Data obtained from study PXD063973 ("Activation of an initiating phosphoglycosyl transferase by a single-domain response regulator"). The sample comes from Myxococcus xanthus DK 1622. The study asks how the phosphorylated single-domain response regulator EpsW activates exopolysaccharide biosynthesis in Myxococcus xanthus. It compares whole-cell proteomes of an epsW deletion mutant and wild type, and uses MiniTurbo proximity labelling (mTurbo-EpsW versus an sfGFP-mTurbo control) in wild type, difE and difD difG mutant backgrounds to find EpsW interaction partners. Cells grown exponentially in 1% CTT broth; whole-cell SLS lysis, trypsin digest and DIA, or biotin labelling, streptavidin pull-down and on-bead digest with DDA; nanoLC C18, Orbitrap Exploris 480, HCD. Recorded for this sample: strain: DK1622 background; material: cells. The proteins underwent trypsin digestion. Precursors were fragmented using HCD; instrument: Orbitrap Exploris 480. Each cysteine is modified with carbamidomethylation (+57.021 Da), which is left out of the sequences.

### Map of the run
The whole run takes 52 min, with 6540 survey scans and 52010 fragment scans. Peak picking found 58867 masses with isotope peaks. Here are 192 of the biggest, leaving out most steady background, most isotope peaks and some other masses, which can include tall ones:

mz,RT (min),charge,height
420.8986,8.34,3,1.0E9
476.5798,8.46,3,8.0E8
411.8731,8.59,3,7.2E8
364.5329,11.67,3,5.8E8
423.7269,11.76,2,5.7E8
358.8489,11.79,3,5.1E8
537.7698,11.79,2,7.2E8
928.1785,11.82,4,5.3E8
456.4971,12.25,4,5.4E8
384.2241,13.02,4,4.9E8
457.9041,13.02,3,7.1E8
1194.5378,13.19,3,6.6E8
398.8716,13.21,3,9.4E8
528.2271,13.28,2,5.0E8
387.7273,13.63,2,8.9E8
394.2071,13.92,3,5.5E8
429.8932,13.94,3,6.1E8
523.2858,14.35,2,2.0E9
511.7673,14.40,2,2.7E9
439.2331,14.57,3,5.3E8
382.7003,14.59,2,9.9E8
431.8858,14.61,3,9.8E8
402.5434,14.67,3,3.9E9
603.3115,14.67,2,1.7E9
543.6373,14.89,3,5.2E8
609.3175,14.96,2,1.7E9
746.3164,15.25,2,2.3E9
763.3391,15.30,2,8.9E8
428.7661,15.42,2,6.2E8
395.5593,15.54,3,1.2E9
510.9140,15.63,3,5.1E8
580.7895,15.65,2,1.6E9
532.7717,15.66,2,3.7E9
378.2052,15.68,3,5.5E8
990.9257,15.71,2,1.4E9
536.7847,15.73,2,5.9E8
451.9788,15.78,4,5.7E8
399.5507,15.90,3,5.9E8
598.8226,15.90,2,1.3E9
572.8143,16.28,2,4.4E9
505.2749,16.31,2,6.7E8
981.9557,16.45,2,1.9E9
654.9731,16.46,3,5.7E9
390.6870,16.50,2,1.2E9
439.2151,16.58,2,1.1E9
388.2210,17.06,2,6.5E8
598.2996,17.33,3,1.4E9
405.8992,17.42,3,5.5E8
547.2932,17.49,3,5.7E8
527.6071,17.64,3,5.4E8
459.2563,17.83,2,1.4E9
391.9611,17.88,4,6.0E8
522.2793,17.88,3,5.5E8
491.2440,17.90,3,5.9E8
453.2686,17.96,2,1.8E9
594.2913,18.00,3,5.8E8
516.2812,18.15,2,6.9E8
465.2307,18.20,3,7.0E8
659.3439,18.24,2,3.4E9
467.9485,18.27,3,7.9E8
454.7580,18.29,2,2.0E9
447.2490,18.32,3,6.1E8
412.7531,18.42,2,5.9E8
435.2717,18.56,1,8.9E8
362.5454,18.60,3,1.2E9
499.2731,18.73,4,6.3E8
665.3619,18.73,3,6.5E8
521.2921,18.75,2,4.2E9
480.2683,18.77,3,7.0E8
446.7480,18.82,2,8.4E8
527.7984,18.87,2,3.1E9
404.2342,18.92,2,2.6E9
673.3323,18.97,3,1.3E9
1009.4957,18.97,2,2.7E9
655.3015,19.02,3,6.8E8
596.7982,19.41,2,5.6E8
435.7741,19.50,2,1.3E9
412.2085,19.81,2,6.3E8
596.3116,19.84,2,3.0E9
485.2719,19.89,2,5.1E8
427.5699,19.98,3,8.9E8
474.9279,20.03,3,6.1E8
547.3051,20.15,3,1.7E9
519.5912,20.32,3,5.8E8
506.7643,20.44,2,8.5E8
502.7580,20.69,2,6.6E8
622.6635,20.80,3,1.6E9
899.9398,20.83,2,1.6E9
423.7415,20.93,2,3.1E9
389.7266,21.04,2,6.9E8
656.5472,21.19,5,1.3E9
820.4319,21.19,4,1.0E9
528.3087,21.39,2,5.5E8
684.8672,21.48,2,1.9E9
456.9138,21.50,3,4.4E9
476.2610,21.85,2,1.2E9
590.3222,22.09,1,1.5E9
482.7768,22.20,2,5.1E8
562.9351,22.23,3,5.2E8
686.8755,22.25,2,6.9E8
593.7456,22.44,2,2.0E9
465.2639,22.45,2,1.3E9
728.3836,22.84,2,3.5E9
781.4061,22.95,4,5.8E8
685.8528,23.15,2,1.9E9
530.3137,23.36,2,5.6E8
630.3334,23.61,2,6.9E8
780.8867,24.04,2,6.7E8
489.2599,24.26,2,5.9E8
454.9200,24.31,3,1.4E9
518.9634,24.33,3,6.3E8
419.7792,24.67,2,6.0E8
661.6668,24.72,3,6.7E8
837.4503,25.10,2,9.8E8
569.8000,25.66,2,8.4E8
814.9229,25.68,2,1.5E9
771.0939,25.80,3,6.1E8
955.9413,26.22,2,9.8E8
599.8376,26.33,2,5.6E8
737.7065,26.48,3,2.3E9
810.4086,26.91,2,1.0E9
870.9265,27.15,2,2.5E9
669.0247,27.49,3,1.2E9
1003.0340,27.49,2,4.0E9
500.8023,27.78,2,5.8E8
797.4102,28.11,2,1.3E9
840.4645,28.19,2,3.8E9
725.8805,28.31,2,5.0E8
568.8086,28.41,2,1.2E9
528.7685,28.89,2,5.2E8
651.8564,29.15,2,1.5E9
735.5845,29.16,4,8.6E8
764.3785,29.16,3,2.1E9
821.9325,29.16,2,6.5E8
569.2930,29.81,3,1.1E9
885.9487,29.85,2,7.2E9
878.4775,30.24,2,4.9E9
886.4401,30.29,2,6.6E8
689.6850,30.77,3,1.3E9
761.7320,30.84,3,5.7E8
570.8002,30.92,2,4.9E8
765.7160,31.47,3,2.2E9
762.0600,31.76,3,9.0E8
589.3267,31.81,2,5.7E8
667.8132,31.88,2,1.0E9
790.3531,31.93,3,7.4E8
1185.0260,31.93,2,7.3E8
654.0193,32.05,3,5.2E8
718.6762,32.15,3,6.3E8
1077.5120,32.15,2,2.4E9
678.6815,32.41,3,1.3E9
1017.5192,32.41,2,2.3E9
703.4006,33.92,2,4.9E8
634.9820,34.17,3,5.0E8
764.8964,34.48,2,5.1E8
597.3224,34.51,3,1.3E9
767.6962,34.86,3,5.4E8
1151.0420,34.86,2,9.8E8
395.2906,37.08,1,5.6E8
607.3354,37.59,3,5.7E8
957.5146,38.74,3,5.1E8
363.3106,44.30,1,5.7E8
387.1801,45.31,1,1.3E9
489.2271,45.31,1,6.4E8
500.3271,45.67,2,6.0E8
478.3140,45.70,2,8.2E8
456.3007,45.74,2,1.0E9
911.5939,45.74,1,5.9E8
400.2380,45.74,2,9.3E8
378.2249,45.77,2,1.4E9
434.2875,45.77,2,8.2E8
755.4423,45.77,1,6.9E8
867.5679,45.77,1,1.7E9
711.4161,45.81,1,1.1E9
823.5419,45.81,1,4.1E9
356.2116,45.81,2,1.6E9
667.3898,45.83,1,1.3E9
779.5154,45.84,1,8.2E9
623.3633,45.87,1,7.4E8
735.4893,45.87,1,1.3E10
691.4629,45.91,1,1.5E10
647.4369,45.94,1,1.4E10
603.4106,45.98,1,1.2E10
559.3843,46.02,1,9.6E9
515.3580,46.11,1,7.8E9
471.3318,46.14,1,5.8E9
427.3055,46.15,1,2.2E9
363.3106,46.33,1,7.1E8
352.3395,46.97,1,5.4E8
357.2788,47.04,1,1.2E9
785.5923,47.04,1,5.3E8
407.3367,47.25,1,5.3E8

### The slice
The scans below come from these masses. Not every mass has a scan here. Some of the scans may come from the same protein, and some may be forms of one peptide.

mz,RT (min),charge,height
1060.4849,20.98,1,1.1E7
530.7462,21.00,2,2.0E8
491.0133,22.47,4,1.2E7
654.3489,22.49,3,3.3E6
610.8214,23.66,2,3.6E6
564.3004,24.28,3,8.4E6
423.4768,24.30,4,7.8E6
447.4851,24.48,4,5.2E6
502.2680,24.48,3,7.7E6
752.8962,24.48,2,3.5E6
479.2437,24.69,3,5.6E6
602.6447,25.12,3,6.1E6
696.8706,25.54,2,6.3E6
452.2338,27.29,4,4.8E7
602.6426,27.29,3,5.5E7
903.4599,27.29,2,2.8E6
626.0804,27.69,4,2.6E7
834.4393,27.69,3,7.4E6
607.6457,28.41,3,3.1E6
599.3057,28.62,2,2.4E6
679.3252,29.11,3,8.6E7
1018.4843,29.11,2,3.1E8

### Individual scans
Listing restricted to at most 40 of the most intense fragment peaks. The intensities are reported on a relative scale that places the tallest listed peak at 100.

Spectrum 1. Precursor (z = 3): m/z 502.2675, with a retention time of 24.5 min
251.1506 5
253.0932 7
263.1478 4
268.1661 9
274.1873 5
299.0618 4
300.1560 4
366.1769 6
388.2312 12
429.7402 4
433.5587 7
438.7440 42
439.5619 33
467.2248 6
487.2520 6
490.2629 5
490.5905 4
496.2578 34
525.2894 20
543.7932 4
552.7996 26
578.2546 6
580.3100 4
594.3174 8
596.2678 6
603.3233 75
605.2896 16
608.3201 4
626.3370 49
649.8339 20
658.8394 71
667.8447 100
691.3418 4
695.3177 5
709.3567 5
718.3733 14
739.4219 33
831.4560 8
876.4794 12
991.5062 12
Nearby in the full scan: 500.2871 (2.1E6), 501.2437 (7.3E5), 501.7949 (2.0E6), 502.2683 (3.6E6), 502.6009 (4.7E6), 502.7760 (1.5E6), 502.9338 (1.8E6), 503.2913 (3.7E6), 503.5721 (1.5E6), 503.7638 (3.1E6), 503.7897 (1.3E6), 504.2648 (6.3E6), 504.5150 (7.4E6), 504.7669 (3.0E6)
Annotated peaks:
274.1873  y2
388.2312  y3
525.2894  y4
263.1478  y4++
626.3370  y5
739.4219  y6
876.4794  y7
438.7440  y7++
991.5062  y8
496.2578  y8++
552.7996  y9++
603.3233  y10++
667.8447  y11++
300.1560  b3
429.7402  y7-H2O++
487.2520  y8-H2O++
543.7932  y9-H2O++
594.3174  y10-H2O++
658.8394  y11-H2O++
251.1506  HL internal
253.0932  DH internal
366.1769  LDH internal
467.2248  TLDH internal
Putative peptide: GLETLDHLTHNVR
Match probability: 99%
Could also be: none in contention
From: 4-hydroxyphenylpyruvate dioxygenase (hppD, Q1D8M0)

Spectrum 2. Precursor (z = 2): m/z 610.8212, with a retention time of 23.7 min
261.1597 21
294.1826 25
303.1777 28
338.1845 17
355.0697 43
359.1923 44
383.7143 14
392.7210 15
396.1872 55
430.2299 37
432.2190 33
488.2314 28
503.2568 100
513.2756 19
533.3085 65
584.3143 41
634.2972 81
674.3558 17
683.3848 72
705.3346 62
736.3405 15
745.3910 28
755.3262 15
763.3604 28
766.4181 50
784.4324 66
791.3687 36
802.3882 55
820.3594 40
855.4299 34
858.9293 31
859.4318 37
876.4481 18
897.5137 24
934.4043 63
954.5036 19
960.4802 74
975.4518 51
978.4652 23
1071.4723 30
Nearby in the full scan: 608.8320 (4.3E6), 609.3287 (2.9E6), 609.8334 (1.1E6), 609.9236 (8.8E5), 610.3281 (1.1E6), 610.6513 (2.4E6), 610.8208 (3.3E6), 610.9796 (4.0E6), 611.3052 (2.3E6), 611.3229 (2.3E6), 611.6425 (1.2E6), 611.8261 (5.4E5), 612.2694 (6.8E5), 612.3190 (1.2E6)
Annotated peaks:
359.1923  y3
430.2299  y4
674.3558  y6
745.3910  y7
960.4802  y9
261.1597  b2
Putative peptide: LFSQAMIAPDK
Match probability: 99%
Could also be: none in contention
From: 4-hydroxyphenylpyruvate dioxygenase (hppD, Q1D8M0)

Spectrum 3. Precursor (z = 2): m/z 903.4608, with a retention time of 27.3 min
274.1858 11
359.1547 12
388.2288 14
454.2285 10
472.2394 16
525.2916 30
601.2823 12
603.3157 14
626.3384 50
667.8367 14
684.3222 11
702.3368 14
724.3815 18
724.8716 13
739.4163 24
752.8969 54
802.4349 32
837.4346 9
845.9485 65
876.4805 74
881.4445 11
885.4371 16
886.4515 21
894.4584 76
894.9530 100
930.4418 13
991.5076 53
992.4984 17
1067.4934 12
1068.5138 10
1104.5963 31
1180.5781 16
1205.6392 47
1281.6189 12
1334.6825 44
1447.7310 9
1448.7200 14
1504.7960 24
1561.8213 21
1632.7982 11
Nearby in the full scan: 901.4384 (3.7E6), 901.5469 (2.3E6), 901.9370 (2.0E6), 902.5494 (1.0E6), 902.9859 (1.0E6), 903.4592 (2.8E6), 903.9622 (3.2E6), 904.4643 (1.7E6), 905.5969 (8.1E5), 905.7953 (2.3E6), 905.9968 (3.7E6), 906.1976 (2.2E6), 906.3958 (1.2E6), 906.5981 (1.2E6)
Compared with scan 1, the neutral mass is about 301.13 Da heavier. Shared peaks include scan 1's y3, y4, y5, y6, y7, y8, y10++ and y11++. Moved by the same mass: that scan's b3 to 601.2823 (b6 here).
Annotated peaks:
274.1858  y2
388.2288  y3
525.2916  y4
626.3384  y5
739.4163  y6
876.4805  y7
991.5076  y8
1104.5963  y9
1205.6392  y10
603.3157  y10++
1334.6825  y11
667.8367  y11++
724.3815  y12++
1504.7960  y13
752.8969  y13++
802.4349  y14++
845.9485  y15++
359.1547  b4
472.2394  b5
601.2823  b6
702.3368  b7
930.4418  b9
1067.4934  b10
1180.5781  b11
1281.6189  b12
837.4346  y15-NH3++
454.2285  b5-H2O
684.3222  b7-H2O
894.4584  precursor-H2O++
894.9530  precursor-NH3++
Putative peptide: N(deam)SVGLETLDHLTHNVR
Match probability: 99%
Could also be: none in contention
From: 4-hydroxyphenylpyruvate dioxygenase (hppD, Q1D8M0)

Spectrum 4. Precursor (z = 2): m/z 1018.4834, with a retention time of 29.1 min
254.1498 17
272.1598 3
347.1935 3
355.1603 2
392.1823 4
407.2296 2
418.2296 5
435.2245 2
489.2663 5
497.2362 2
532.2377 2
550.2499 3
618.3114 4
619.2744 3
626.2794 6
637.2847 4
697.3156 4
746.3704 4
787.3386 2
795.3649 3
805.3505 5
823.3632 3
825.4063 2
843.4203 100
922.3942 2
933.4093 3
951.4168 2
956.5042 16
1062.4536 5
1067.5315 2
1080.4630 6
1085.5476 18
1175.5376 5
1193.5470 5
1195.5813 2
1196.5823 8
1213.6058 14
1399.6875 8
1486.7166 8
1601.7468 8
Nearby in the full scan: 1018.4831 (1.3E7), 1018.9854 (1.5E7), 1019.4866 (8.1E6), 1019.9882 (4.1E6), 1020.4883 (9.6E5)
Annotated peaks:
347.1935  y3
418.2296  y4
489.2663  y5
618.3114  y6
746.3704  y8
843.4203  y9
956.5042  y10
1085.5476  y11
1213.6058  y12
1399.6875  y13
1486.7166  y14
1601.7468  y15
272.1598  b3
435.2245  b4
550.2499  b5
637.2847  b6
823.3632  b7
951.4168  b8
1080.4630  b9
1193.5470  b10
825.4063  y9-H2O
1067.5315  y11-H2O
1196.5823  y12-NH3
254.1498  b3-H2O
532.2377  b5-H2O
619.2744  b6-H2O
805.3505  b7-H2O
933.4093  b8-H2O
1062.4536  b9-H2O
1175.5376  b10-H2O
407.2296  a4
795.3649  a7
355.1603  PGAE internal
392.1823  LYD internal
497.2362  PGAEAA internal
Putative peptide: GTLYDSWQEIPGAEAAEAK
Match probability: 99%
Could also be: none in contention
From: 4-hydroxyphenylpyruvate dioxygenase (hppD, Q1D8M0)

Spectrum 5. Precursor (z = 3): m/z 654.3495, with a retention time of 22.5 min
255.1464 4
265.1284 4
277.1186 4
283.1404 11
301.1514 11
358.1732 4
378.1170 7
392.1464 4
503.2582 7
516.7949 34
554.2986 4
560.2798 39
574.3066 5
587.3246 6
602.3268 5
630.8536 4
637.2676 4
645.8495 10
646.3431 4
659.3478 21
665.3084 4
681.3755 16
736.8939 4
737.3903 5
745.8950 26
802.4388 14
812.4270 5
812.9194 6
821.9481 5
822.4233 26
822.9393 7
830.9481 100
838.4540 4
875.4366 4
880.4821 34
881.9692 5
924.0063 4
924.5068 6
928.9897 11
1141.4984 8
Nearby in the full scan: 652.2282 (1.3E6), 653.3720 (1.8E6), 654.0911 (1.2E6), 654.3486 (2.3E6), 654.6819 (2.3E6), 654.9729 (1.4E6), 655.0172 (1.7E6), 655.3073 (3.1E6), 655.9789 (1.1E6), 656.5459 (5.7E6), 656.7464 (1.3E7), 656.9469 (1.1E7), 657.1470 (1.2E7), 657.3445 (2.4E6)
Annotated peaks:
516.7949  y8++
574.3066  y9++
630.8536  y10++
681.3755  y11++
745.8950  y12++
802.4388  y13++
830.9481  y14++
554.2986  y14+++
880.4821  y15++
587.3246  y15+++
924.0063  y16++
301.1514  b3
358.1732  b4
736.8939  y12-H2O++
737.3903  y12-NH3++
821.9481  y14-H2O++
283.1404  b3-H2O
924.5068  y16++ 13C
Putative peptide: NSVGLETLDHLTHNVRR
Match probability: 99%
Could also be: none in contention
From: 4-hydroxyphenylpyruvate dioxygenase (hppD, Q1D8M0)
Another precursor seems to contribute: NAHSATTWSGQYVGGAEAR [z=3] - y5 503.2582, y6 560.2798, y7 659.3478, b11 1141.4984

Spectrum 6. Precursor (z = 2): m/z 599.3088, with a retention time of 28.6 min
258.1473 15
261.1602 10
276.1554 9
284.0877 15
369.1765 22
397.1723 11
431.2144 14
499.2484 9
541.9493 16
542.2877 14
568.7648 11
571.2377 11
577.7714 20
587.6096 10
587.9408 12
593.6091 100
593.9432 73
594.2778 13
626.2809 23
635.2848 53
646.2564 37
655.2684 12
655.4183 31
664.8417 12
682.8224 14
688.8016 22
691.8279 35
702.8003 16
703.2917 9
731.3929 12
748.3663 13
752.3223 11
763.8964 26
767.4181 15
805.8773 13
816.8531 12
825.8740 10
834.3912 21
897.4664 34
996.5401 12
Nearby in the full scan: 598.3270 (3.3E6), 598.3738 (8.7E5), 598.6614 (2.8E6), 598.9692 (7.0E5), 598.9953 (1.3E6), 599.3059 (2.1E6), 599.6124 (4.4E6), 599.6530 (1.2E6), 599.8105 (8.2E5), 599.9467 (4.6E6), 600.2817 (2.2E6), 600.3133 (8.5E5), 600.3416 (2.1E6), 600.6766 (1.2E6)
Annotated peaks:
897.4664  y8
996.5401  y9
542.2877  y10++
Putative peptide: NSVGLETLDHL
Match probability: 75%
Could also be: none in contention
From: 4-hydroxyphenylpyruvate dioxygenase (hppD, Q1D8M0), if the peptide is right

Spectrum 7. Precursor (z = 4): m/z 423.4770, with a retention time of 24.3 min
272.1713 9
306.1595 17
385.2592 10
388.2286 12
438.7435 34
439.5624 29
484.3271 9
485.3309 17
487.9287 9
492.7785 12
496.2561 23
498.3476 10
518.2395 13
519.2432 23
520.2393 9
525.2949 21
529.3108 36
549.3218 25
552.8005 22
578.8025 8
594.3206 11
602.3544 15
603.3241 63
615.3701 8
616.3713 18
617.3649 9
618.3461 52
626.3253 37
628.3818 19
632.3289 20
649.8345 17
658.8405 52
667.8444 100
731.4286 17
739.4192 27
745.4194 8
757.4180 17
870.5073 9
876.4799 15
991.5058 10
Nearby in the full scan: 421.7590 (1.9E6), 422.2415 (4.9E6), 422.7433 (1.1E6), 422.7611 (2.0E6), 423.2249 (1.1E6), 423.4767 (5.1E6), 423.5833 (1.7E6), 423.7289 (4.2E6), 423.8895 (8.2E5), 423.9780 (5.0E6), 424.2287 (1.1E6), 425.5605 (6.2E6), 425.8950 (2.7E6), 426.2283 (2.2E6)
Relative to scan 1, the neutral mass is about 186.10 Da heavier. The peaks in common include that scan's y6, y7, y7++, y8, y8++, y9++, y10++ and y11++.
Annotated peaks:
388.2286  y3
525.2949  y4
739.4192  y6
876.4799  y7
438.7435  y7++
991.5058  y8
496.2561  y8++
552.8005  y9++
603.3241  y10++
667.8444  y11++
594.3206  y10-H2O++
658.8405  y11-H2O++
Putative peptide: SVGLETLDHLTHNVR
Match probability: 99%
Could also be: none in contention
From: 4-hydroxyphenylpyruvate dioxygenase (hppD, Q1D8M0)

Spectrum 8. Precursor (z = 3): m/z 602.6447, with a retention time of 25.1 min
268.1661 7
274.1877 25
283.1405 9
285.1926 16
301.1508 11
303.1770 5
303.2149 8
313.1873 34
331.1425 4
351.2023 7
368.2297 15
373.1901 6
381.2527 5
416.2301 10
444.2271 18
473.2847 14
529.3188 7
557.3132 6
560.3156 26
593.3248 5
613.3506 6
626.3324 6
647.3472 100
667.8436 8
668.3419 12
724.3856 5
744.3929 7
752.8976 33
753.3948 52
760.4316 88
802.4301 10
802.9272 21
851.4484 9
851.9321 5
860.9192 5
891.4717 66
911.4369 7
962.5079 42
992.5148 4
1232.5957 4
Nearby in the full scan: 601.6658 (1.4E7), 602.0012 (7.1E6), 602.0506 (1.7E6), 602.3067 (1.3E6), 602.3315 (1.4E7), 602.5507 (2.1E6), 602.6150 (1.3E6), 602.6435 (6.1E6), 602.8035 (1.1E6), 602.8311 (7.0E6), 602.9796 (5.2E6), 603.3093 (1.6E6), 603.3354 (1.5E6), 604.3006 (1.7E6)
Annotated peaks:
274.1877  y2
992.5148  y8
668.3419  y11++
753.3948  y13++
802.9272  y14++
301.1508  b3
744.3929  y13-H2O++
283.1405  b3-H2O
911.4369  b9-H2O
Putative peptide: NSVGLETLDHLTHN(deam)VR
Match probability: 35%
Could also be: none in contention
From: 4-hydroxyphenylpyruvate dioxygenase (hppD, Q1D8M0), if the peptide is right

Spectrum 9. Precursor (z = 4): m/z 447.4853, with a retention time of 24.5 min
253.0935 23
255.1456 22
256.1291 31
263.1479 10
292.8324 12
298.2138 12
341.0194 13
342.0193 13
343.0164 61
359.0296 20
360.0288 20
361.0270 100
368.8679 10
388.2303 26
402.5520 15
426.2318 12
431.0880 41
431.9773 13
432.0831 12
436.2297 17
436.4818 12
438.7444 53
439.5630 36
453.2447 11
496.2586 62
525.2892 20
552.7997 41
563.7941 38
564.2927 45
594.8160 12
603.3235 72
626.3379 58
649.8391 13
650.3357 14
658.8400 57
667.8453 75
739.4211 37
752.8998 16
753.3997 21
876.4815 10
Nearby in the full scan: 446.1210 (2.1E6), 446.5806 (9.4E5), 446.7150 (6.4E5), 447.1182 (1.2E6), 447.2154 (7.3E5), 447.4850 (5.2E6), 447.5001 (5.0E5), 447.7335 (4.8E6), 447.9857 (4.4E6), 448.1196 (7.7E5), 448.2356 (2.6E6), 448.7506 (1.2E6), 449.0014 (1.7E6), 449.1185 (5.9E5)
Compared with scan 3, the neutral mass is about 18.99 Da lighter. Shared peaks include that scan's y3, y4, y5, y6, y7, y10++, y11++ and y13++. Moved by the same mass: that scan's b5 to 453.2447.
Annotated peaks:
388.2303  y3
525.2892  y4
263.1479  y4++
626.3379  y5
739.4211  y6
876.4815  y7
438.7444  y7++
292.8324  y7+++
496.2586  y8++
552.7997  y9++
368.8679  y9+++
603.3235  y10++
402.5520  y10+++
667.8453  y11++
752.8998  y13++
453.2447  b5
594.8160  y10-NH3++
658.8400  y11-H2O++
255.1456  a3
253.0935  DH internal
753.3997  y13++ 13C
Putative peptide: NS(-h2o)VGLETLDHLTHNVR
Match probability: 80%
Could also be: none in contention
From: 4-hydroxyphenylpyruvate dioxygenase (hppD, Q1D8M0), if the peptide is right

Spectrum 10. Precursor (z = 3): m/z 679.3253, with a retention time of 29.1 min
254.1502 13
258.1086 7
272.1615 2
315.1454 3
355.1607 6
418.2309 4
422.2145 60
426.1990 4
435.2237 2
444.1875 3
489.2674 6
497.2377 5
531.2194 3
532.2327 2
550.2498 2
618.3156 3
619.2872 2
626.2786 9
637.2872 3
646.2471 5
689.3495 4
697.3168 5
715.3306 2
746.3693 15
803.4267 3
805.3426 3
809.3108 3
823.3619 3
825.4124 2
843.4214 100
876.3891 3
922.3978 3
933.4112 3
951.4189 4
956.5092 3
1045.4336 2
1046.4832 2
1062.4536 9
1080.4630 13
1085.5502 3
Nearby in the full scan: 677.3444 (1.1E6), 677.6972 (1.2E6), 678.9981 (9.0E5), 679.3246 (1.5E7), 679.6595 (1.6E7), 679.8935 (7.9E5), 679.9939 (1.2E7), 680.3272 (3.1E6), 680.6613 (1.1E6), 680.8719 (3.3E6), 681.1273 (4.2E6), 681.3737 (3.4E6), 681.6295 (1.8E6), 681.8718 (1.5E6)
Same neutral mass as scan 4, at another charge and at about the same time. The peaks in common include scan 4's b9, y4, y5, y6, y8, y9, y10 and y11.
Annotated peaks:
418.2309  y4
489.2674  y5
618.3156  y6
689.3495  y7
746.3693  y8
843.4214  y9
422.2145  y9++
956.5092  y10
1085.5502  y11
272.1615  b3
435.2237  b4
550.2498  b5
637.2872  b6
823.3619  b7
951.4189  b8
1080.4630  b9
825.4124  y9-H2O
254.1502  b3-H2O
805.3426  b7-H2O
933.4112  b8-H2O
1062.4536  b9-H2O
258.1086  QE internal
315.1454  WQ internal
355.1607  PGAE internal
426.1990  PGAEA internal
444.1875  WQE internal
497.2377  PGAEAA internal
531.2194  SWQE internal
Putative peptide: GTLYDSWQEIPGAEAAEAK
Match probability: 99%
Could also be: none in contention
From: 4-hydroxyphenylpyruvate dioxygenase (hppD, Q1D8M0)

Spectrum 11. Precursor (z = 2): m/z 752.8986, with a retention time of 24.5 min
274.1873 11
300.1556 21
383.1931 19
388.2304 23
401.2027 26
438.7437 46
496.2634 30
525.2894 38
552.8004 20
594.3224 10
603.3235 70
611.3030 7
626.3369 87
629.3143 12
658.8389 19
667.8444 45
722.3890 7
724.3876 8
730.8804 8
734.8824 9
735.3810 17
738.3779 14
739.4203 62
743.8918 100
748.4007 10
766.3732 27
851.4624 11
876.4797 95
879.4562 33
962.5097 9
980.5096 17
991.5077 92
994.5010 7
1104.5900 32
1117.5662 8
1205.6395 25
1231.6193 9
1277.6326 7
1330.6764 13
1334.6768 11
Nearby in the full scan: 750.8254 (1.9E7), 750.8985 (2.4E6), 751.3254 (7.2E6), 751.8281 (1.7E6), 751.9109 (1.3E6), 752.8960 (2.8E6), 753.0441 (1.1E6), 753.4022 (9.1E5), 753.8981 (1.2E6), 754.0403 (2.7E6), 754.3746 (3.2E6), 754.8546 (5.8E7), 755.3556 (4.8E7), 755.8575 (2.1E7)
Same neutral mass as scan 1, at another charge and at about the same time. Recurring here: scan 1's y5, y6, y7, y7++, y8, y9++, y10++ and y11++.
Annotated peaks:
274.1873  y2
388.2304  y3
525.2894  y4
626.3369  y5
739.4203  y6
876.4797  y7
438.7437  y7++
991.5077  y8
1104.5900  y9
552.8004  y9++
1205.6395  y10
603.3235  y10++
1334.6768  y11
667.8444  y11++
724.3876  y12++
300.1556  b3
401.2027  b4
629.3143  b6
766.3732  b7
879.4562  b8
980.5096  b9
1117.5662  b10
1330.6764  b12
722.3890  y6-NH3
594.3224  y10-H2O++
658.8389  y11-H2O++
383.1931  b4-H2O
611.3030  b6-H2O
738.3779  a7
851.4624  a8
743.8918  precursor-H2O++
Putative peptide: GLETLDHLTHNVR
Match probability: 99%
Could also be: none in contention
From: 4-hydroxyphenylpyruvate dioxygenase (hppD, Q1D8M0)

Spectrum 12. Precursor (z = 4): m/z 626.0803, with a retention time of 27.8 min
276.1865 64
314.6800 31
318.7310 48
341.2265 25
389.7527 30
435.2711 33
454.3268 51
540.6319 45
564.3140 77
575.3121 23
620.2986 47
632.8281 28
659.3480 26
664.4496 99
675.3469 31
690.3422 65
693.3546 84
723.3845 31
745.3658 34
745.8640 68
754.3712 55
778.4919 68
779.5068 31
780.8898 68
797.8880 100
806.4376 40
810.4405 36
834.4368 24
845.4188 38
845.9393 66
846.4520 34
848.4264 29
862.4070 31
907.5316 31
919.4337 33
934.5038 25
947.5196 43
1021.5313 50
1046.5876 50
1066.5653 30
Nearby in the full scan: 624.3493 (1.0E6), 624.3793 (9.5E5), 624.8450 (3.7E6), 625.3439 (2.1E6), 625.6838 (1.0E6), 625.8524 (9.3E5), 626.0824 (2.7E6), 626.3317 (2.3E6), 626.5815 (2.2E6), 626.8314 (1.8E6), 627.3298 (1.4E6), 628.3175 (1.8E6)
Annotated peaks:
435.2711  y3
564.3140  y4
693.3546  y5
806.4376  y6
934.5038  y7
1021.5313  y8
575.3121  y9++
632.8281  y10++
690.3422  y11++
754.3712  y12++
797.8880  y13++
862.4070  y14++
919.4337  y15++
341.2265  b3
276.1865  b5++
664.4496  b6
778.4919  b7
389.7527  b7++
907.5316  b8
848.4264  b15++
675.3469  y5-H2O
745.3658  y12-H2O++
745.8640  y12-NH3++
834.4368  precursor+++
Putative peptide: AIRIPLNESQDDKSQIEEFIR
Match probability: 99%
Could also be: none in contention
From: 4-hydroxyphenylpyruvate dioxygenase (hppD, Q1D8M0)

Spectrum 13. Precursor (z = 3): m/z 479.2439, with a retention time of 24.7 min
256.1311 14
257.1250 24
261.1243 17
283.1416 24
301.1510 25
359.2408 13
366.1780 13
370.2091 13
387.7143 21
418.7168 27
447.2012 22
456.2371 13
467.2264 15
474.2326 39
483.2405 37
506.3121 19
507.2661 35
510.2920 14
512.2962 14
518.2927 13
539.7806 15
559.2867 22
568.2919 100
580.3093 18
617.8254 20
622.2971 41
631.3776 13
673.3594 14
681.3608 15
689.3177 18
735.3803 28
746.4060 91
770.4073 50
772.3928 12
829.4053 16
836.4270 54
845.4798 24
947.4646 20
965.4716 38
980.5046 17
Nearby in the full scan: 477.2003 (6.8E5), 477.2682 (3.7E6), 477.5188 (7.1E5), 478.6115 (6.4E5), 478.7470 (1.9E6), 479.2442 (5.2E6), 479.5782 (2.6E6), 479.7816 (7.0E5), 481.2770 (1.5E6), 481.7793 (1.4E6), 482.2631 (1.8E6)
Relative to scan 5, the neutral mass is about 525.32 Da lighter. Shared peaks include that scan's b3. Moved by the same mass, divided by the ion's charge: that scan's y11++ to 418.7168 (y7++ here), y12++ to 483.2405 (y8++ here), y13++ to 539.7806 (y9++ here), y14++ to 568.2919 (y10++ here), y15++ to 617.8254 (y11++ here).
Annotated peaks:
257.1250  y2
370.2091  y3
507.2661  y4
622.2971  y5
735.3803  y6
836.4270  y7
418.7168  y7++
965.4716  y8
483.2405  y8++
539.7806  y9++
568.2919  y10++
617.8254  y11++
301.1510  b3
947.4646  y8-H2O
474.2326  y8-H2O++
559.2867  y10-H2O++
283.1416  b3-H2O
366.1780  LDH internal
467.2264  TLDH internal
Putative peptide: NSVGLETLDHLTH
Match probability: 99%
Could also be: none in contention
From: 4-hydroxyphenylpyruvate dioxygenase (hppD, Q1D8M0)

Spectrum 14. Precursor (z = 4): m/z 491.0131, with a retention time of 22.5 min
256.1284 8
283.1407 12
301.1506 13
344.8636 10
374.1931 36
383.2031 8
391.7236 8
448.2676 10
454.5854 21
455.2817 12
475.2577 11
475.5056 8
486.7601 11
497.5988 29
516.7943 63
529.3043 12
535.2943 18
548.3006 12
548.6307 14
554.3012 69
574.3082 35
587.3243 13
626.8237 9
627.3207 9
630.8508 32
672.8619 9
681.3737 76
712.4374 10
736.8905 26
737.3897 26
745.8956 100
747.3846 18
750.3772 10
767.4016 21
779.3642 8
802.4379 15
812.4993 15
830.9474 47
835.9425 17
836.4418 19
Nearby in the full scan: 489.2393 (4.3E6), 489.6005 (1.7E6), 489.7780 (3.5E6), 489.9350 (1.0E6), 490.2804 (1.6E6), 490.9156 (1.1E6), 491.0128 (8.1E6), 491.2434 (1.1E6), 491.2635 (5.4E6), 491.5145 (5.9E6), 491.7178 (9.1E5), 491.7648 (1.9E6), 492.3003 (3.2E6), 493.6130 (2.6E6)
The same neutral mass as scan 5, in a different charge state and at about the same time. Recurring here: scan 5's y9++, y10++, y11++, y12++, y13++, y14++, y14+++ and y15+++.
Annotated peaks:
391.7236  y6++
448.2676  y7++
516.7943  y8++
344.8636  y8+++
574.3082  y9++
630.8508  y10++
681.3737  y11++
454.5854  y11+++
745.8956  y12++
497.5988  y12+++
802.4379  y13++
535.2943  y13+++
830.9474  y14++
554.3012  y14+++
587.3243  y15+++
301.1506  b3
672.8619  y11-NH3++
736.8905  y12-H2O++
283.1407  b3-H2O
486.7601  precursor-NH3++++
737.3897  y12-H2O++ 13C
Putative peptide: NSVGLETLDHLTHNVRR
Match probability: 99%
Could also be: none in contention
From: 4-hydroxyphenylpyruvate dioxygenase (hppD, Q1D8M0)

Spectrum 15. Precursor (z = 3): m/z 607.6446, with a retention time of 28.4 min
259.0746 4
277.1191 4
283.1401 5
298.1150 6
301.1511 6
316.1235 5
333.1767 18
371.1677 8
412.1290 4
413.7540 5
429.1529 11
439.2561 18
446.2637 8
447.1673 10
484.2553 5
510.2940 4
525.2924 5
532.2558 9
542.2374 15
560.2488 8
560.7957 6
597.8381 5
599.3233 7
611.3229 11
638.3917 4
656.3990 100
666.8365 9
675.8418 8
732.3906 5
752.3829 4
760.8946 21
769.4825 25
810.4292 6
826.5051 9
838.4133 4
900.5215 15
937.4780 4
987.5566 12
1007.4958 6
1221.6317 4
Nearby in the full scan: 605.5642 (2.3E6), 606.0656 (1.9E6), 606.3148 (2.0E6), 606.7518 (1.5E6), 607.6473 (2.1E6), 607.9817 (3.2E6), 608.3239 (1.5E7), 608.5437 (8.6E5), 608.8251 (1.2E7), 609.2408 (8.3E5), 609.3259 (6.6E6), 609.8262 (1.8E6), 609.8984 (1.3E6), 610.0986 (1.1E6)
Relative to scan 14, the neutral mass is about 140.11 Da lighter. Shared peaks include scan 14's b3. Moved by the same mass, divided by the ion's charge: that scan's y10++ to 560.7957 (y9++ here), y11++ to 611.3229 (y10++ here), y12++ to 675.8418 (y11++ here), y13++ to 732.3906 (y12++ here), y14++ to 760.8946 (y13++ here).
Annotated peaks:
525.2924  y4
1007.4958  y8
560.7957  y9++
1221.6317  y10
611.3229  y10++
675.8418  y11++
732.3906  y12++
760.8946  y13++
810.4292  y14++
301.1511  b3
666.8365  y11-H2O++
752.3829  y13-NH3++
283.1401  b3-H2O
Putative peptide: NSVGLETLDH(ox)LTHNVR
Match probability: 65%
Could also be: none in contention
From: 4-hydroxyphenylpyruvate dioxygenase (hppD, Q1D8M0), if the peptide is right

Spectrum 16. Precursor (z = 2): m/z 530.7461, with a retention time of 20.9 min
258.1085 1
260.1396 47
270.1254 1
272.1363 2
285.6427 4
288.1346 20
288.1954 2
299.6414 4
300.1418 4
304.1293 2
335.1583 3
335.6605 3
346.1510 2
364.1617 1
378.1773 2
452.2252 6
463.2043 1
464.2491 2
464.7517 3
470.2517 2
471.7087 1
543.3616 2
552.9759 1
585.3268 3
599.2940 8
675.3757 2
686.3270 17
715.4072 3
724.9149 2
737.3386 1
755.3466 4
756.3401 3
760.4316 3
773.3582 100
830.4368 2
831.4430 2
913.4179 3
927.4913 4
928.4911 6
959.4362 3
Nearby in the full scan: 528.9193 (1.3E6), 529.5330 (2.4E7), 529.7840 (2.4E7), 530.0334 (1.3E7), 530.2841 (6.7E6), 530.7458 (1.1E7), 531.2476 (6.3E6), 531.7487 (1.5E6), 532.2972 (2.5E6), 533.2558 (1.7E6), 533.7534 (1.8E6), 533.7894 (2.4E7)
Annotated peaks:
452.2252  y3
599.2940  y4
686.3270  y5
773.3582  y6
959.4362  y7
288.1346  b2
272.1363  y2-NH3
755.3466  y6-H2O
378.1773  y6-H2O++
471.7087  y7-NH3++
270.1254  b2-H2O
260.1396  a2
Putative peptide: TWSSFYNR
Match probability: 99%
Could also be: none in contention
From: 4-hydroxyphenylpyruvate dioxygenase (hppD, Q1D8M0)
Another precursor seems to contribute: HPEPHAVLGIHPDGDGVVIR [z=4] - b3 364.1617, y5 543.3616, y7 715.4072, y8 830.4368, y9 927.4913

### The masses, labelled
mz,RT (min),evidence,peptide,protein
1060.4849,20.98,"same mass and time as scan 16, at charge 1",TWSSFYNR,hppD
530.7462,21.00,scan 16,TWSSFYNR,hppD
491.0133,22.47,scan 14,NSVGLETLDHLTHNVRR,hppD
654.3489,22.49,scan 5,NSVGLETLDHLTHNVRR,hppD
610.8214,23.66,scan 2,LFSQAMIAPDK,hppD
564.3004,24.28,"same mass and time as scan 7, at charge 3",SVGLETLDHLTHNVR,hppD
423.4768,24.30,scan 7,SVGLETLDHLTHNVR,hppD
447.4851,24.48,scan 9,NS(-h2o)VGLETLDHLTHNVR (uncertain),"hppD, if the peptide is right"
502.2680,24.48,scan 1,GLETLDHLTHNVR,hppD
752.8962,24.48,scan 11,GLETLDHLTHNVR,hppD
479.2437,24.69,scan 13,NSVGLETLDHLTH,hppD
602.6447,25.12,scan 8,NSVGLETLDHLTHN(deam)VR (only a guess),"hppD, if the peptide is right"
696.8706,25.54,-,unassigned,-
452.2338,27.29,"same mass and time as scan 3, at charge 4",N(deam)SVGLETLDHLTHNVR,hppD
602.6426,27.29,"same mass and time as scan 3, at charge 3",N(deam)SVGLETLDHLTHNVR,hppD
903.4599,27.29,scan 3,N(deam)SVGLETLDHLTHNVR,hppD
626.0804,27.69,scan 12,AIRIPLNESQDDKSQIEEFIR,hppD
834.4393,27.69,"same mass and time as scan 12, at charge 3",AIRIPLNESQDDKSQIEEFIR,hppD
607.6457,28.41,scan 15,NSVGLETLDH(ox)LTHNVR (uncertain),"hppD, if the peptide is right"
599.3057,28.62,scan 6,NSVGLETLDHL (uncertain),"hppD, if the peptide is right"
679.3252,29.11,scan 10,GTLYDSWQEIPGAEAAEAK,hppD
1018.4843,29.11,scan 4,GTLYDSWQEIPGAEAAEAK,hppD

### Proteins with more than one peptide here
- Scans 1, 2, 3, 4, 5, 7, 10, 11, 12, 13, 14 and 16: 9 peptides of 4-hydroxyphenylpyruvate dioxygenase (hppD, Q1D8M0). These scans cover residues 135-170, 175-182 and 201-232 of its 354 residues. Scans 6, 8, 9 and 15 may belong here too.